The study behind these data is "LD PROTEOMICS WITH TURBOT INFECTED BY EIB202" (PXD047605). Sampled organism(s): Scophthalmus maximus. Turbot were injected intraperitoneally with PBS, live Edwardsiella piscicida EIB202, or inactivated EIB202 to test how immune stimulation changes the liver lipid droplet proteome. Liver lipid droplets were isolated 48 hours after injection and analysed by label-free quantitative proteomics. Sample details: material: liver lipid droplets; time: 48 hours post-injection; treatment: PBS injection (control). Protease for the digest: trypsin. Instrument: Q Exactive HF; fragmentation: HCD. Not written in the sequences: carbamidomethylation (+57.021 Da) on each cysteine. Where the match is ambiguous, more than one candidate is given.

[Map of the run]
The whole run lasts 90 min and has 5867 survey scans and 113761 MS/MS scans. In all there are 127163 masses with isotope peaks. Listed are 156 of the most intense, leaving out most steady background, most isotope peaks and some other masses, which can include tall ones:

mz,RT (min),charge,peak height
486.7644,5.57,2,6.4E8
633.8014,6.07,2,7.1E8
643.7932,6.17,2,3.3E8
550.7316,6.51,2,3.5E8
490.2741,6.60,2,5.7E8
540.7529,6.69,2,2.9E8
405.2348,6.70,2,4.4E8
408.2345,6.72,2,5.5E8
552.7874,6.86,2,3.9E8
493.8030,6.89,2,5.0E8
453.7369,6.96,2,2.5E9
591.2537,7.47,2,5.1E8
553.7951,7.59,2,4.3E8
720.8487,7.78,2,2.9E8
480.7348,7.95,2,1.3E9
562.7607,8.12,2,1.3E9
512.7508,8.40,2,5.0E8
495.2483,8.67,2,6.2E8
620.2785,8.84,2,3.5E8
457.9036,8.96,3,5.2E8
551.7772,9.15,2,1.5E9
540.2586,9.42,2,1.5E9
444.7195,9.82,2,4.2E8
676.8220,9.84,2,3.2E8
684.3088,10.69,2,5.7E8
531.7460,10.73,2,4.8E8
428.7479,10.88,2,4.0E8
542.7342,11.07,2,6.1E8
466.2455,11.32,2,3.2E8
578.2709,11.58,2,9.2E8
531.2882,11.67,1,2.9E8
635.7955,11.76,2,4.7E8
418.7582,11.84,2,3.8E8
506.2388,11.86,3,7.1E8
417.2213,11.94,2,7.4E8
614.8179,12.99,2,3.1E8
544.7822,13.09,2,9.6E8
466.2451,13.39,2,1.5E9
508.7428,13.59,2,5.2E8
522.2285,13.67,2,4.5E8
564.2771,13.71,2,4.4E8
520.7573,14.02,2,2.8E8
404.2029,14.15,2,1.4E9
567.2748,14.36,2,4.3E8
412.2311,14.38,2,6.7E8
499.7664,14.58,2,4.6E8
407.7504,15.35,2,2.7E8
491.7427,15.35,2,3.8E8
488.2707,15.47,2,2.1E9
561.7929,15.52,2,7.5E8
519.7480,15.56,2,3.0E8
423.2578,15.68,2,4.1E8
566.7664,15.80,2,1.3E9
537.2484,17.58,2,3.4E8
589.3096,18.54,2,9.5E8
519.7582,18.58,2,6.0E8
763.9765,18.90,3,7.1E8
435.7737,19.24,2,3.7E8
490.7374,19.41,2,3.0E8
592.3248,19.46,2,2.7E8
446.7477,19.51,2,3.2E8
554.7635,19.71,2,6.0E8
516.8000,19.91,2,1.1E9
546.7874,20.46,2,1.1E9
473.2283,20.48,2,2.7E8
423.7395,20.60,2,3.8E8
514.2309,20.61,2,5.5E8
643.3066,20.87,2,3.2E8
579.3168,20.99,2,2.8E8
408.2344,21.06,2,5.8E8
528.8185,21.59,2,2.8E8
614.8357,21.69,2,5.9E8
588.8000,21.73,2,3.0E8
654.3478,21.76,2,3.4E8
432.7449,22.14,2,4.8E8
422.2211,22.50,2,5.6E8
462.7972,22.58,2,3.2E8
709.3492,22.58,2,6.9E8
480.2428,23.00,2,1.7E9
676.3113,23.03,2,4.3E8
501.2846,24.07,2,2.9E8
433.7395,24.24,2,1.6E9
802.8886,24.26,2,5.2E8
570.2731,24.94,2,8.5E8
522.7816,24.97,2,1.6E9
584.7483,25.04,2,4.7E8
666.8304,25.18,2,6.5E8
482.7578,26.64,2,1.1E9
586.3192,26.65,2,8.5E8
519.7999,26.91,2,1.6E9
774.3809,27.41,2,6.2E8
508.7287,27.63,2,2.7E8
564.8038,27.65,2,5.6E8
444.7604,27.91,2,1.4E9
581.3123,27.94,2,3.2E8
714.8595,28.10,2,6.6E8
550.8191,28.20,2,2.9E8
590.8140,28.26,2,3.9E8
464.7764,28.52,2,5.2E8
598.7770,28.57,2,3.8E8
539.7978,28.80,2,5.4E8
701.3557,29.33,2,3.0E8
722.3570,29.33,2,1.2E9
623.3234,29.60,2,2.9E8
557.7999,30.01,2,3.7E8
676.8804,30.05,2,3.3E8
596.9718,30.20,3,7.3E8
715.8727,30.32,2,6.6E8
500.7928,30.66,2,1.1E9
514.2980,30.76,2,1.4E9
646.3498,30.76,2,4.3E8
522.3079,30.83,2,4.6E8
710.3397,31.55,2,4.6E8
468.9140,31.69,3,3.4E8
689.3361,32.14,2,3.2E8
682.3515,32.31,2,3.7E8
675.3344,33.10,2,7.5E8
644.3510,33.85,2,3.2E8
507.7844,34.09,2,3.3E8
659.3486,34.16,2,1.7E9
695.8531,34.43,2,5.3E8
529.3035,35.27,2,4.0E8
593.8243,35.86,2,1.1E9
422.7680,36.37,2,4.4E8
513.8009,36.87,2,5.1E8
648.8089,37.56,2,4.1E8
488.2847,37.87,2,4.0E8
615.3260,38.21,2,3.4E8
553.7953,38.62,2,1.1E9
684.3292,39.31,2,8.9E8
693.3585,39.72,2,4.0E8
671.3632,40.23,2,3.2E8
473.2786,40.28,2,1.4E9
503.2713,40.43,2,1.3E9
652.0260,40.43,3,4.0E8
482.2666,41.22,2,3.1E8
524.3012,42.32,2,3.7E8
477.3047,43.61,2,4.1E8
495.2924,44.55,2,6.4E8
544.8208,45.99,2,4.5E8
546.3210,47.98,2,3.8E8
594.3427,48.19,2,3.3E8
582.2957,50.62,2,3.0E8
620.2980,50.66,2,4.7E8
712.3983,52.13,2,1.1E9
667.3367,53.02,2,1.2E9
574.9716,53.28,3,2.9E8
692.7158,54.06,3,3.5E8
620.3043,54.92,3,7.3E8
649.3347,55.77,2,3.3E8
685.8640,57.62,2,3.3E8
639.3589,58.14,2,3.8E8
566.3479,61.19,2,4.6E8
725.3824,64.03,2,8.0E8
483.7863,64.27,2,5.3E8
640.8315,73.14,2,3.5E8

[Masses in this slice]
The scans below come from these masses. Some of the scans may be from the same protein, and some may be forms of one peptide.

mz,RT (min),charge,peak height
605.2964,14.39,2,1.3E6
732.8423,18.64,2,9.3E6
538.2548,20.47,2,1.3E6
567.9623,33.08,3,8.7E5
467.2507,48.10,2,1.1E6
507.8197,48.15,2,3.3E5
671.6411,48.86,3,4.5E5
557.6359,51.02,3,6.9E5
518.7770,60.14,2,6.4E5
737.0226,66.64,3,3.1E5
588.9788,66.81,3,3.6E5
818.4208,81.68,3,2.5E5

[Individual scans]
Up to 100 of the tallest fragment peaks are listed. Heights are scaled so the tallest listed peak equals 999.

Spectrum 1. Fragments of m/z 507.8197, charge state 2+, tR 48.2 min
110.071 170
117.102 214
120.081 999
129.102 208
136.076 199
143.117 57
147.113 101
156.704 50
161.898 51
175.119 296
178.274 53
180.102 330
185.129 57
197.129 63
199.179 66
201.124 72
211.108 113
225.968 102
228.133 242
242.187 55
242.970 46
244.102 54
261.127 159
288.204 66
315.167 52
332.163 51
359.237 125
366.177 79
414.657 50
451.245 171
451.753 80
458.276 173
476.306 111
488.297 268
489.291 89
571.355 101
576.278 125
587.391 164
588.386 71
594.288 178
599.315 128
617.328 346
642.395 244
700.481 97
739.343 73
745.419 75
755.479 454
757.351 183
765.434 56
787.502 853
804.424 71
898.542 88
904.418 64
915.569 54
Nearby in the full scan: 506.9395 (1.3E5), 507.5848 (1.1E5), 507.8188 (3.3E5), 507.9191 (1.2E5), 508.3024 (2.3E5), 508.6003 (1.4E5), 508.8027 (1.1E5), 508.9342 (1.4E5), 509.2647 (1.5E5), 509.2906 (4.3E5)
Marked peaks: 175.119 is y1, 288.204 is y2, 587.391 is y5, 700.481 is y6, 787.502 is y7, 915.569 is y8, 458.276 is y8++, 228.133 is b2, 315.167 is b3, 898.542 is y8-NH3, 211.108 is b2-NH3
Peptide call: VQSLVSILR [confident]
Protein: Chloride channel protein (clcn6, A0A8D3CKX9)
Looks chimeric with: EVHLDYFEEAIR/3 at m/z 507.58, with 366.177 is b3, 594.288 is b5, 617.328 is y5, 757.351 is b6, 904.418 is b7

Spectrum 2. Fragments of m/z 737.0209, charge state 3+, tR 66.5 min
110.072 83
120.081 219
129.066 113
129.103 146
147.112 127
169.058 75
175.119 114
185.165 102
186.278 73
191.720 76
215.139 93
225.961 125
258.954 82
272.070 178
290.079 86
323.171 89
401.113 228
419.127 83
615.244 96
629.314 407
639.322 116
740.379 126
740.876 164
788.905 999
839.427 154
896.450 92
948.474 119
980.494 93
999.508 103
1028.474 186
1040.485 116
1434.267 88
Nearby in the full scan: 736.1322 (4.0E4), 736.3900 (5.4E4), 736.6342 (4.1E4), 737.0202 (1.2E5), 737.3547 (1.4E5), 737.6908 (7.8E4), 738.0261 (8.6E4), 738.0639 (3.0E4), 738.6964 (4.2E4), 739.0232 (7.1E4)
Marked peaks: 175.119 is y1, 629.314 is y5, 1028.474 is y8, 740.379 is y12++, 788.905 is y13++, 839.427 is y14++, 290.079 is b2, 419.127 is b3, 272.070 is b2-H2O, 401.113 is b3-H2O, 615.244 is b5-H2O, 215.139 is int. LT, 323.171 is int. PPQ, 110.072 is imm. H, 120.081 is imm. F, 740.876 is y12++ isotope
Peptide call: ECELTPPQLIHFDPWGNR [probable]
Protein: Putative very long-chain specific acyl-CoA dehydrogenase mitochondrial-like isoform 2 (SMAX5B_011031, A0A2U9BSV7)

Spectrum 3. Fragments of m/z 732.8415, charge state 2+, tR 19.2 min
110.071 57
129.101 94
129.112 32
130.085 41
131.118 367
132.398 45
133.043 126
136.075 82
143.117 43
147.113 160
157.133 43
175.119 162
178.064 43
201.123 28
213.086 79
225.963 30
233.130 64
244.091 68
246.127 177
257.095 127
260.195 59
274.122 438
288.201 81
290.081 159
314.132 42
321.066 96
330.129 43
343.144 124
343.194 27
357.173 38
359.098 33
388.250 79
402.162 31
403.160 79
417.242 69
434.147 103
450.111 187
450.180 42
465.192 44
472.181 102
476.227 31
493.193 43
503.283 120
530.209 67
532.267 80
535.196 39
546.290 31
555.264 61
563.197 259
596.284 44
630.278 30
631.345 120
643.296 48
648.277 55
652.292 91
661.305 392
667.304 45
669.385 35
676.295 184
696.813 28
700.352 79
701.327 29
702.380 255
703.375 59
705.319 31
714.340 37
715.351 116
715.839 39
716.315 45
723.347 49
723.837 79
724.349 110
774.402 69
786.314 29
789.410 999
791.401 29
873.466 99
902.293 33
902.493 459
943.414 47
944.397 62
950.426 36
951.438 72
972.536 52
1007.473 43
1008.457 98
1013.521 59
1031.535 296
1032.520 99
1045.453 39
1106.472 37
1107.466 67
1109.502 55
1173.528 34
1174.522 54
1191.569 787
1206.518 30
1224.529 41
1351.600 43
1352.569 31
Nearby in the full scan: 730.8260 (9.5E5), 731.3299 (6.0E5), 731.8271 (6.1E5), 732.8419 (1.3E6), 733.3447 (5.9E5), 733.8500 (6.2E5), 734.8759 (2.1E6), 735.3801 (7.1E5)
Marked peaks: 147.113 is y1, 260.195 is y2, 388.250 is y3, 503.283 is y4, 631.345 is y5, 702.380 is y6, 789.410 is y7, 902.493 is y8, 1031.535 is y9, 1191.569 is y10, 596.284 is y10++, 1351.600 is y11, 676.295 is y11++, 274.122 is b2, 434.147 is b3, 563.197 is b4, 129.101 is y1-H2O, 130.085 is y1-NH3, 1013.521 is y9-H2O, 667.304 is y11-H2O++, 944.397 is b8-H2O, 246.127 is a2, 723.837 is p-H2O++, 201.123 is int. IS, 244.091 is int. QD, 290.081 is int. CE, 321.066 is int. CC, 402.162 is int. SAQD, 450.111 is int. CCE, 133.043 is imm. C(cam)
Peptide call: LCCEISAQDQIK [confident]
Protein: Chromosome 19 open reading frame 12 (C19orf12, A0A8D3AQZ8)

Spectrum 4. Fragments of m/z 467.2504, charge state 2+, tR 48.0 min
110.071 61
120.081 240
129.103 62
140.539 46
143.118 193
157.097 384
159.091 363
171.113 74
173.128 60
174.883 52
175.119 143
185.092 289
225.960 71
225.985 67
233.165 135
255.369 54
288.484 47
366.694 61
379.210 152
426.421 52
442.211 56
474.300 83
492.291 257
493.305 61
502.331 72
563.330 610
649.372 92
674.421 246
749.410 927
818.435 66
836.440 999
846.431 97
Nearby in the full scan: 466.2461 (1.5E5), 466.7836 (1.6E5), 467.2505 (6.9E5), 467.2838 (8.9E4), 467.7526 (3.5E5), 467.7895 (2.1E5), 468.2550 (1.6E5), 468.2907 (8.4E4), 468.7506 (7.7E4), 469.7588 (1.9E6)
Marked peaks: 175.119 is y1, 379.210 is y3, 492.291 is y4, 563.330 is y5, 749.410 is y6, 836.440 is y7, 185.092 is b2, 442.211 is b4, 366.694 is y6-NH3++, 818.435 is y7-H2O, 157.097 is a2, 120.081 is imm. F, 159.091 is imm. W
Peptide call: PSWALFGR [confident]
Protein: Putative supervillin-like (SMAX5B_020097, A0A2U9CNF6)

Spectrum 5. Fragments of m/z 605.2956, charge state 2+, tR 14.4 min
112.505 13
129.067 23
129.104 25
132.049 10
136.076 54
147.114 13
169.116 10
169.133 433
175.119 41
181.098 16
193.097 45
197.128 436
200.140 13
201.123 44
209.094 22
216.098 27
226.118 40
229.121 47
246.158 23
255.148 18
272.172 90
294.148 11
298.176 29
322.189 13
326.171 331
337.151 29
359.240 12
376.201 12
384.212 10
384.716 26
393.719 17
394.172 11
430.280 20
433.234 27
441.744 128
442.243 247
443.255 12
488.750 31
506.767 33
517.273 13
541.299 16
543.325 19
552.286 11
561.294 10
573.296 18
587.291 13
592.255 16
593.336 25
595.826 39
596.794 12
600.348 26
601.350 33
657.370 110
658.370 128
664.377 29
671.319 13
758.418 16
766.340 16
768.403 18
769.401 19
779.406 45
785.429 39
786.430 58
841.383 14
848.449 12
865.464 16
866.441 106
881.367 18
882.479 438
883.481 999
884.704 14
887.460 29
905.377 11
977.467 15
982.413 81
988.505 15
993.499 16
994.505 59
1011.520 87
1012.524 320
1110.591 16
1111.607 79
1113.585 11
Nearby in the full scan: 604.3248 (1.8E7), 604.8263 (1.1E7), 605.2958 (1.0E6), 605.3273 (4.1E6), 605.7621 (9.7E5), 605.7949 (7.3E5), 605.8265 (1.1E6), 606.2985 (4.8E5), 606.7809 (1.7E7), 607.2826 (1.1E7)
Marked peaks: 175.119 is y1, 359.240 is y3, 430.280 is y4, 593.336 is y5, 664.377 is y6, 779.406 is y7, 866.441 is y8, 994.505 is y9, 129.067 is b2, 216.098 is b3, 977.467 is y9-NH3, 488.750 is y9-H2O++, 905.377 is b10-NH3, 596.794 is p-NH3++, 136.076 is imm. Y
Peptide call: GASQSDAYAALR [probable]
Protein: Putative very long-chain specific acyl-CoA dehydrogenase mitochondrial-like isoform 2 (SMAX5B_011031, A0A2U9BSV7)

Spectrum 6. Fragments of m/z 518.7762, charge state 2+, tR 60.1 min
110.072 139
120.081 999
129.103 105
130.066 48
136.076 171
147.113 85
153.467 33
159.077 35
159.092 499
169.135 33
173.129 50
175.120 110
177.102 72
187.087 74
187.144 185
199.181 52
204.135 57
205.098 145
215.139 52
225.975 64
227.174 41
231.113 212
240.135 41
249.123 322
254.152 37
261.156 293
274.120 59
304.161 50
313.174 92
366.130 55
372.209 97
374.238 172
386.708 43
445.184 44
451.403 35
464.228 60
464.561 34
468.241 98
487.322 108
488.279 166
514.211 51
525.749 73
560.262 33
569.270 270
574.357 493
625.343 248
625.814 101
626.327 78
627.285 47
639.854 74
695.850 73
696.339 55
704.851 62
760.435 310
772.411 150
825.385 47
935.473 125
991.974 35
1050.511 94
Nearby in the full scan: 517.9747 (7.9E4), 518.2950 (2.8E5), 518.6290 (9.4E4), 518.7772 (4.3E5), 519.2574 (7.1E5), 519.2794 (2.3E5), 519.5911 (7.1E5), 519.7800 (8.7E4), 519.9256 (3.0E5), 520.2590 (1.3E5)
Marked peaks: 147.113 is y1, 204.135 is y2, 261.156 is y3, 374.238 is y4, 487.322 is y5, 574.357 is y6, 760.435 is y7, 129.103 is y1-H2O, 372.209 is y7-NH3++, 445.184 is b3-H2O, 249.123 is a2, 199.181 is int. LL-CO, 227.174 is int. LL, 274.120 is int. WS, 120.081 is imm. F, 159.092 is imm. W
Peptide call: EFWSLLGGK [confident]
Protein: Putative supervillin-like (SMAX5B_020097, A0A2U9CNF6)

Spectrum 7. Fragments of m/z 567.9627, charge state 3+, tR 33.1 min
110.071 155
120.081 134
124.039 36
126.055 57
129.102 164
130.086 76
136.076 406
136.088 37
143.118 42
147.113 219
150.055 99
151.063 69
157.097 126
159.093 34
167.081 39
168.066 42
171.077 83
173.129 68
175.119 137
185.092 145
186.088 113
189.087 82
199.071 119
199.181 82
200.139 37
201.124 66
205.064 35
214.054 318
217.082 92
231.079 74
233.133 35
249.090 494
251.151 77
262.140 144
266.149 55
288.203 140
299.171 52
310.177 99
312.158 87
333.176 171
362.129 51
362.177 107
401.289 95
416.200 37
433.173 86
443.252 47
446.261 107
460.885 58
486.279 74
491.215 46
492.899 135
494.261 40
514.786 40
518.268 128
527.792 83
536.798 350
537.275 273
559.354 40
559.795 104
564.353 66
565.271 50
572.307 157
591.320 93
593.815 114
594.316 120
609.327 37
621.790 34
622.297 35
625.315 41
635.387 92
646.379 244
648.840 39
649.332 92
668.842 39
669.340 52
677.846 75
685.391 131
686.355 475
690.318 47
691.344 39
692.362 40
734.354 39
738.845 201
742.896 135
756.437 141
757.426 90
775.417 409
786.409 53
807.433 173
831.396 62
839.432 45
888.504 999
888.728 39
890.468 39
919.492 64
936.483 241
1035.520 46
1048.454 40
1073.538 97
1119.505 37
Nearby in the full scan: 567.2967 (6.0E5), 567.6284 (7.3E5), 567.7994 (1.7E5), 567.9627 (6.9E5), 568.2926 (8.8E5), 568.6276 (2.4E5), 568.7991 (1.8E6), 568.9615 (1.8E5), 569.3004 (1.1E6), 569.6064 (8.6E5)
Marked peaks: 175.119 is y1, 288.203 is y2, 401.289 is y3, 564.353 is y4, 635.387 is y5, 807.433 is y7, 936.483 is y8, 1073.538 is y9, 537.275 is y9++, 593.815 is y10++, 686.355 is y12++, 742.896 is y13++, 786.409 is y14++, 217.082 is b2, 648.840 is y11-H2O++, 649.332 is y11-NH3++, 677.846 is y12-NH3++, 199.071 is b2-H2O, 312.158 is b3-H2O, 1119.505 is b11-H2O, 189.087 is a2, 299.171 is int. LGQ, 110.071 is imm. H, 136.076 is imm. Y, 594.316 is y10++ isotope
Peptide call: ESLGQLHEGDAYIIR as its M+1 isotope [confident]
Protein: Putative supervillin-like (SMAX5B_020097, A0A2U9CNF6)

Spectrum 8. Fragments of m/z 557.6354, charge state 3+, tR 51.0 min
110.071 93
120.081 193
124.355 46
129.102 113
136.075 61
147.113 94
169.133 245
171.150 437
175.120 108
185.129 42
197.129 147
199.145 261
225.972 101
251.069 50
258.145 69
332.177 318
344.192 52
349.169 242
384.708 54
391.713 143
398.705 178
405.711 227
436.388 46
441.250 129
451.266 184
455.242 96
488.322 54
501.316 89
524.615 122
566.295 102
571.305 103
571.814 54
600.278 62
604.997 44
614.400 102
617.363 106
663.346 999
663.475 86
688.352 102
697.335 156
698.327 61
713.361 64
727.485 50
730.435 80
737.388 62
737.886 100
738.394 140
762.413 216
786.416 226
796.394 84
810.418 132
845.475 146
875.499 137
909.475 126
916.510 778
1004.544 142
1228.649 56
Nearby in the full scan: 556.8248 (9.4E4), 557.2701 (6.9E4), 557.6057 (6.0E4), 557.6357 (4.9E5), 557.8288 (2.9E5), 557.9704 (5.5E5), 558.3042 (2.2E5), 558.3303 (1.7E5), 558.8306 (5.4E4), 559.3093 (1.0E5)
Marked peaks: 175.120 is y1, 451.266 is y3, 566.295 is y4, 663.346 is y5, 332.177 is y5++, 762.413 is y6, 875.499 is y7, 1004.544 is y8, 571.305 is y9++, 1228.649 is y10, 688.352 is y11++, 737.886 is y12++, 786.416 is y13++, 524.615 is y13+++, 197.129 is b2, 796.394 is b7, 398.705 is b7++, 909.475 is b8, 455.242 is b8++, 169.133 is a2, 697.335 is int. PVFSHE, 110.071 is imm. H, 120.081 is imm. F, 136.075 is imm. Y, 738.394 is y12++ isotope
Peptide call: VPVFSHEIVPDYLR [confident]
Protein: Mediator of RNA polymerase II transcription subunit 8 (MED8, A0A6A4TBC7)
Looks chimeric with: VVADLESIIR/2 at m/z 557.83, with 199.145 is b2, 488.322 is y4, 617.363 is y5, 845.475 is y7, 916.510 is y8

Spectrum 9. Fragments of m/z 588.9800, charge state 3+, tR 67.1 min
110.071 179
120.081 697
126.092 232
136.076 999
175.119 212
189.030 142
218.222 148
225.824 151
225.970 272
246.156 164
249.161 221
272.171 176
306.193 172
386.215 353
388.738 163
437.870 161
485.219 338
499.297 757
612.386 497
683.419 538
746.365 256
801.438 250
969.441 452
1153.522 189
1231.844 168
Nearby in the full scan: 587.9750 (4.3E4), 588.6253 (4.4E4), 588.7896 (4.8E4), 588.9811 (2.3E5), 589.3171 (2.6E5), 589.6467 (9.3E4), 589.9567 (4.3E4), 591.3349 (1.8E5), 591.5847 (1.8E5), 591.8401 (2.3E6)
Marked peaks: 175.119 is y1, 272.171 is y2, 386.215 is y3, 499.297 is y4, 612.386 is y5, 683.419 is y6, 801.438 is y14++, 969.441 is b8, 485.219 is b8++, 110.071 is imm. H, 136.076 is imm. Y
Peptide call: YPDIHDLDLALLNPR [confident]
Protein: Chloride channel protein (clcn6, A0A8D3CKX9)

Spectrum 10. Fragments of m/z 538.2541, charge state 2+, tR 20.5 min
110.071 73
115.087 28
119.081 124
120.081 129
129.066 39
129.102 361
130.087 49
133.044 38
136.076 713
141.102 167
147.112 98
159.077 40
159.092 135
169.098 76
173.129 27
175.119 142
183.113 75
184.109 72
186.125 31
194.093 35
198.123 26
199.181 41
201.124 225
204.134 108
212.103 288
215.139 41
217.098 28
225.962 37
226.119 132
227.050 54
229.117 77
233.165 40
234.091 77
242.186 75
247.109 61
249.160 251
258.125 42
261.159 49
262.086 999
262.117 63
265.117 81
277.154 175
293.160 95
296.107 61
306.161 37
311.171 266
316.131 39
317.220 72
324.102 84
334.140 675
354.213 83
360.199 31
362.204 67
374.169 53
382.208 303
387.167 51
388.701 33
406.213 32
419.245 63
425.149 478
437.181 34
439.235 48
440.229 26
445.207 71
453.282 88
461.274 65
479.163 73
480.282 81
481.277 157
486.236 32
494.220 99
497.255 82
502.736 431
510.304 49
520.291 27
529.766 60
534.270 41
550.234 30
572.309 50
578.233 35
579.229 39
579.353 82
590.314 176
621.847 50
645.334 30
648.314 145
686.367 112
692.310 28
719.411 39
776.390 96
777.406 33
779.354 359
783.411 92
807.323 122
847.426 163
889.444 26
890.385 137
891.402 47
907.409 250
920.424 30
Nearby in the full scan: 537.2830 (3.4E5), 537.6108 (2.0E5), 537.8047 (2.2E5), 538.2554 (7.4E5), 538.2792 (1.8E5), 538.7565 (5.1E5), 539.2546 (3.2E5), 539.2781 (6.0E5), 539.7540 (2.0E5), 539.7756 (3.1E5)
Marked peaks: 175.119 is y1, 306.161 is y2, 419.245 is y3, 534.270 is y4, 648.314 is y5, 779.354 is y6, 907.409 is y7, 502.736 is y8++, 169.098 is b2, 890.385 is y7-NH3, 445.207 is y7-H2O++, 494.220 is y8-NH3++, 141.102 is a2
Peptide call: APQMNDIMR [confident]
Protein: Chromosome 19 open reading frame 12 (C19orf12, A0A8D3AQZ8)
Looks chimeric with: EYGM(ox)VYLGK/2 at m/z 538.26, with 147.112 is y1, 204.134 is y2, 317.220 is y3, 480.282 is y4, 579.353 is y5, 783.411 is y7

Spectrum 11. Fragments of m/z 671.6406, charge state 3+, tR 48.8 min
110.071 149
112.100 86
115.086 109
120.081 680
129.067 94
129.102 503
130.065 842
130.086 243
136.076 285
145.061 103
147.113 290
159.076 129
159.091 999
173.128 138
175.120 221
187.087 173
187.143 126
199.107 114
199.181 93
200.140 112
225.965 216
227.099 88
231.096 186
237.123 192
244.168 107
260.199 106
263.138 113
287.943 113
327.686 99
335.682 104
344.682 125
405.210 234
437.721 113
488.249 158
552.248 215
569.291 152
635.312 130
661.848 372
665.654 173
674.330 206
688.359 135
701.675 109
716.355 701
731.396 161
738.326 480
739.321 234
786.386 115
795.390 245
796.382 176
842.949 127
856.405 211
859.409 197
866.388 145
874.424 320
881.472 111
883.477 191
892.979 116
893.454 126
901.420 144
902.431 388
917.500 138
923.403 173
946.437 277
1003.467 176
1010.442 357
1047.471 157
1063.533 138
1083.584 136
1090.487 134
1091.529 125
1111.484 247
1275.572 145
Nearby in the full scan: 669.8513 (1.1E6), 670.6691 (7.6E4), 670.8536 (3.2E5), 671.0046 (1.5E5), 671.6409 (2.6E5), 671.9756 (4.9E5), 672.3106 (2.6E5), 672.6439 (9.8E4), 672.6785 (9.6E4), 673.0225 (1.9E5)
Marked peaks: 175.120 is y1, 405.210 is y3, 552.248 is y4, 738.326 is y5, 866.388 is y6, 923.403 is y7, 1010.442 is y8, 1111.484 is y9, 569.291 is b4, 716.355 is b5, 902.431 is b6, 1003.467 is b7, 1275.572 is b10, 488.249 is y4-CH4SO, 674.330 is y5-CH4SO, 859.409 is y7-CH4SO, 946.437 is y8-CH4SO, 688.359 is a5, 120.081 is imm. F, 159.091 is imm. W
Peptide call: RPEWFWTSGQWM(ox)TER [confident]
Protein: Putative very long-chain specific acyl-CoA dehydrogenase mitochondrial-like isoform 2 (SMAX5B_011031, A0A2U9BSV7)

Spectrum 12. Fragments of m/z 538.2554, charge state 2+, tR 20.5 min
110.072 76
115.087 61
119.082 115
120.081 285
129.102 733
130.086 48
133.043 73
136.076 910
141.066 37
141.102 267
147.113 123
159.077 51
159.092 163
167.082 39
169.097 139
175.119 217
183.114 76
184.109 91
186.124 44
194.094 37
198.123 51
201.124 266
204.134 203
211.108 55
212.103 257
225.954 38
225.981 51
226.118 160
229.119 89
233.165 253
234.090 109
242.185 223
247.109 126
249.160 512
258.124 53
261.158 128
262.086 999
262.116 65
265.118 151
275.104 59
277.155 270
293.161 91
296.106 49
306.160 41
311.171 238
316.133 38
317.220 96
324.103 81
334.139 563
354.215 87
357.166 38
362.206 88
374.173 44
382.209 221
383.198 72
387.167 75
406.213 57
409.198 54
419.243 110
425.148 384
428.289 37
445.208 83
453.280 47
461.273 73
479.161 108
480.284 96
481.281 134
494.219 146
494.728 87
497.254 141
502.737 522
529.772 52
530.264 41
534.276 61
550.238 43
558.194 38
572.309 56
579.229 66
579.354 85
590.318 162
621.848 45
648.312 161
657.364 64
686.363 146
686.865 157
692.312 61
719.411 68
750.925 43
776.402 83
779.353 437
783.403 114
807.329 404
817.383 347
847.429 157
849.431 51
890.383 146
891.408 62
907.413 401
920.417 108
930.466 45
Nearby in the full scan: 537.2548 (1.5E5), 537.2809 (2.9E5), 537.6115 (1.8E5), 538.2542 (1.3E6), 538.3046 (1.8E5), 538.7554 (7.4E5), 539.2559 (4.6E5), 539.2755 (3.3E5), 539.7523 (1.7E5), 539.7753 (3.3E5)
The same precursor as scan 10 and at about the same time. Recurring here: scan 10's b2, y1, y2, y3, y5, y6, y7 and y8++.
Marked peaks: 175.119 is y1, 306.160 is y2, 419.243 is y3, 648.312 is y5, 779.353 is y6, 907.413 is y7, 502.737 is y8++, 169.097 is b2, 890.383 is y7-NH3, 445.208 is y7-H2O++, 494.219 is y8-NH3++, 141.102 is a2
Peptide call: APQMNDIMR [confident]
Protein: Chromosome 19 open reading frame 12 (C19orf12, A0A8D3AQZ8)
Looks chimeric with: EYGM(ox)VYLGK/2 at m/z 538.26, with 147.113 is y1, 204.134 is y2, 317.220 is y3, 480.284 is y4, 579.354 is y5, 783.403 is y7

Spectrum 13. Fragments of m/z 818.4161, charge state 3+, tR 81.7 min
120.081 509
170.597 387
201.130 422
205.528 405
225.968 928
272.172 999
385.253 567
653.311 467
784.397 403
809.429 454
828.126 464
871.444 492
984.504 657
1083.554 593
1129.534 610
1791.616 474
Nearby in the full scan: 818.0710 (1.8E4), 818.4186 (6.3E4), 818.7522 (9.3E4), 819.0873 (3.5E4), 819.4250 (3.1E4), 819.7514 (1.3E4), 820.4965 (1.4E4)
Marked peaks: 272.172 is y2, 385.253 is y3, 871.444 is y7, 1129.534 is y9, 784.397 is b7, 1083.554 is b10, 653.311 is b6-H2O
Peptide call: TPEELTILGEIQEEEDEILPR [probable]
Protein: Chloride channel protein (clcn6, A0A8D3CKX9)

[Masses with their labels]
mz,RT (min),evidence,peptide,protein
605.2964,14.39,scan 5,GASQSDAYAALR,Putative very long-chain specific acyl-CoA dehydrogenase mitochondrial-like isoform 2 (A0A2U9BSV7)
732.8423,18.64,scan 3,LCCEISAQDQIK,C19orf12
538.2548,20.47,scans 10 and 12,APQMNDIMR,C19orf12
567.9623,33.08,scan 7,ESLGQLHEGDAYIIR as its M+1 isotope,Putative supervillin-like (A0A2U9CNF6)
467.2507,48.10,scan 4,PSWALFGR,Putative supervillin-like (A0A2U9CNF6)
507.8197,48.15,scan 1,VQSLVSILR,clcn6
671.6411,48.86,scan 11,RPEWFWTSGQWM(ox)TER,Putative very long-chain specific acyl-CoA dehydrogenase mitochondrial-like isoform 2 (A0A2U9BSV7)
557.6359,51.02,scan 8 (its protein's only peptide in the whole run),VPVFSHEIVPDYLR,MED8 (rests on one peptide)
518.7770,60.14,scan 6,EFWSLLGGK,Putative supervillin-like (A0A2U9CNF6)
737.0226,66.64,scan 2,ECELTPPQLIHFDPWGNR,Putative very long-chain specific acyl-CoA dehydrogenase mitochondrial-like isoform 2 (A0A2U9BSV7)
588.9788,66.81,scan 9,YPDIHDLDLALLNPR,clcn6
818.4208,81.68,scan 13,TPEELTILGEIQEEEDEILPR,clcn6

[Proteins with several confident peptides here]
- Scans 1, 9 and 13: 3 peptides of Chloride channel protein (clcn6, A0A8D3CKX9). These scans cover residues 21-41, 657-665 and 824-838 of its 909 residues.
- Scans 2, 5 and 11: 3 peptides of Putative very long-chain specific acyl-CoA dehydrogenase mitochondrial-like isoform 2 (SMAX5B_011031, A0A2U9BSV7). These scans cover residues 116-133, 220-234 and 587-598 of its 1207 residues.
- Scans 3, 10 and 12: 2 peptides of Chromosome 19 open reading frame 12 (C19orf12, A0A8D3AQZ8). These scans cover residues 104-124 of its 243 residues.
- Scans 4, 6 and 7: 3 peptides of Putative supervillin-like (SMAX5B_020097, A0A2U9CNF6). These scans cover residues 807-815, 933-940 and 1050-1064 of its 1490 residues.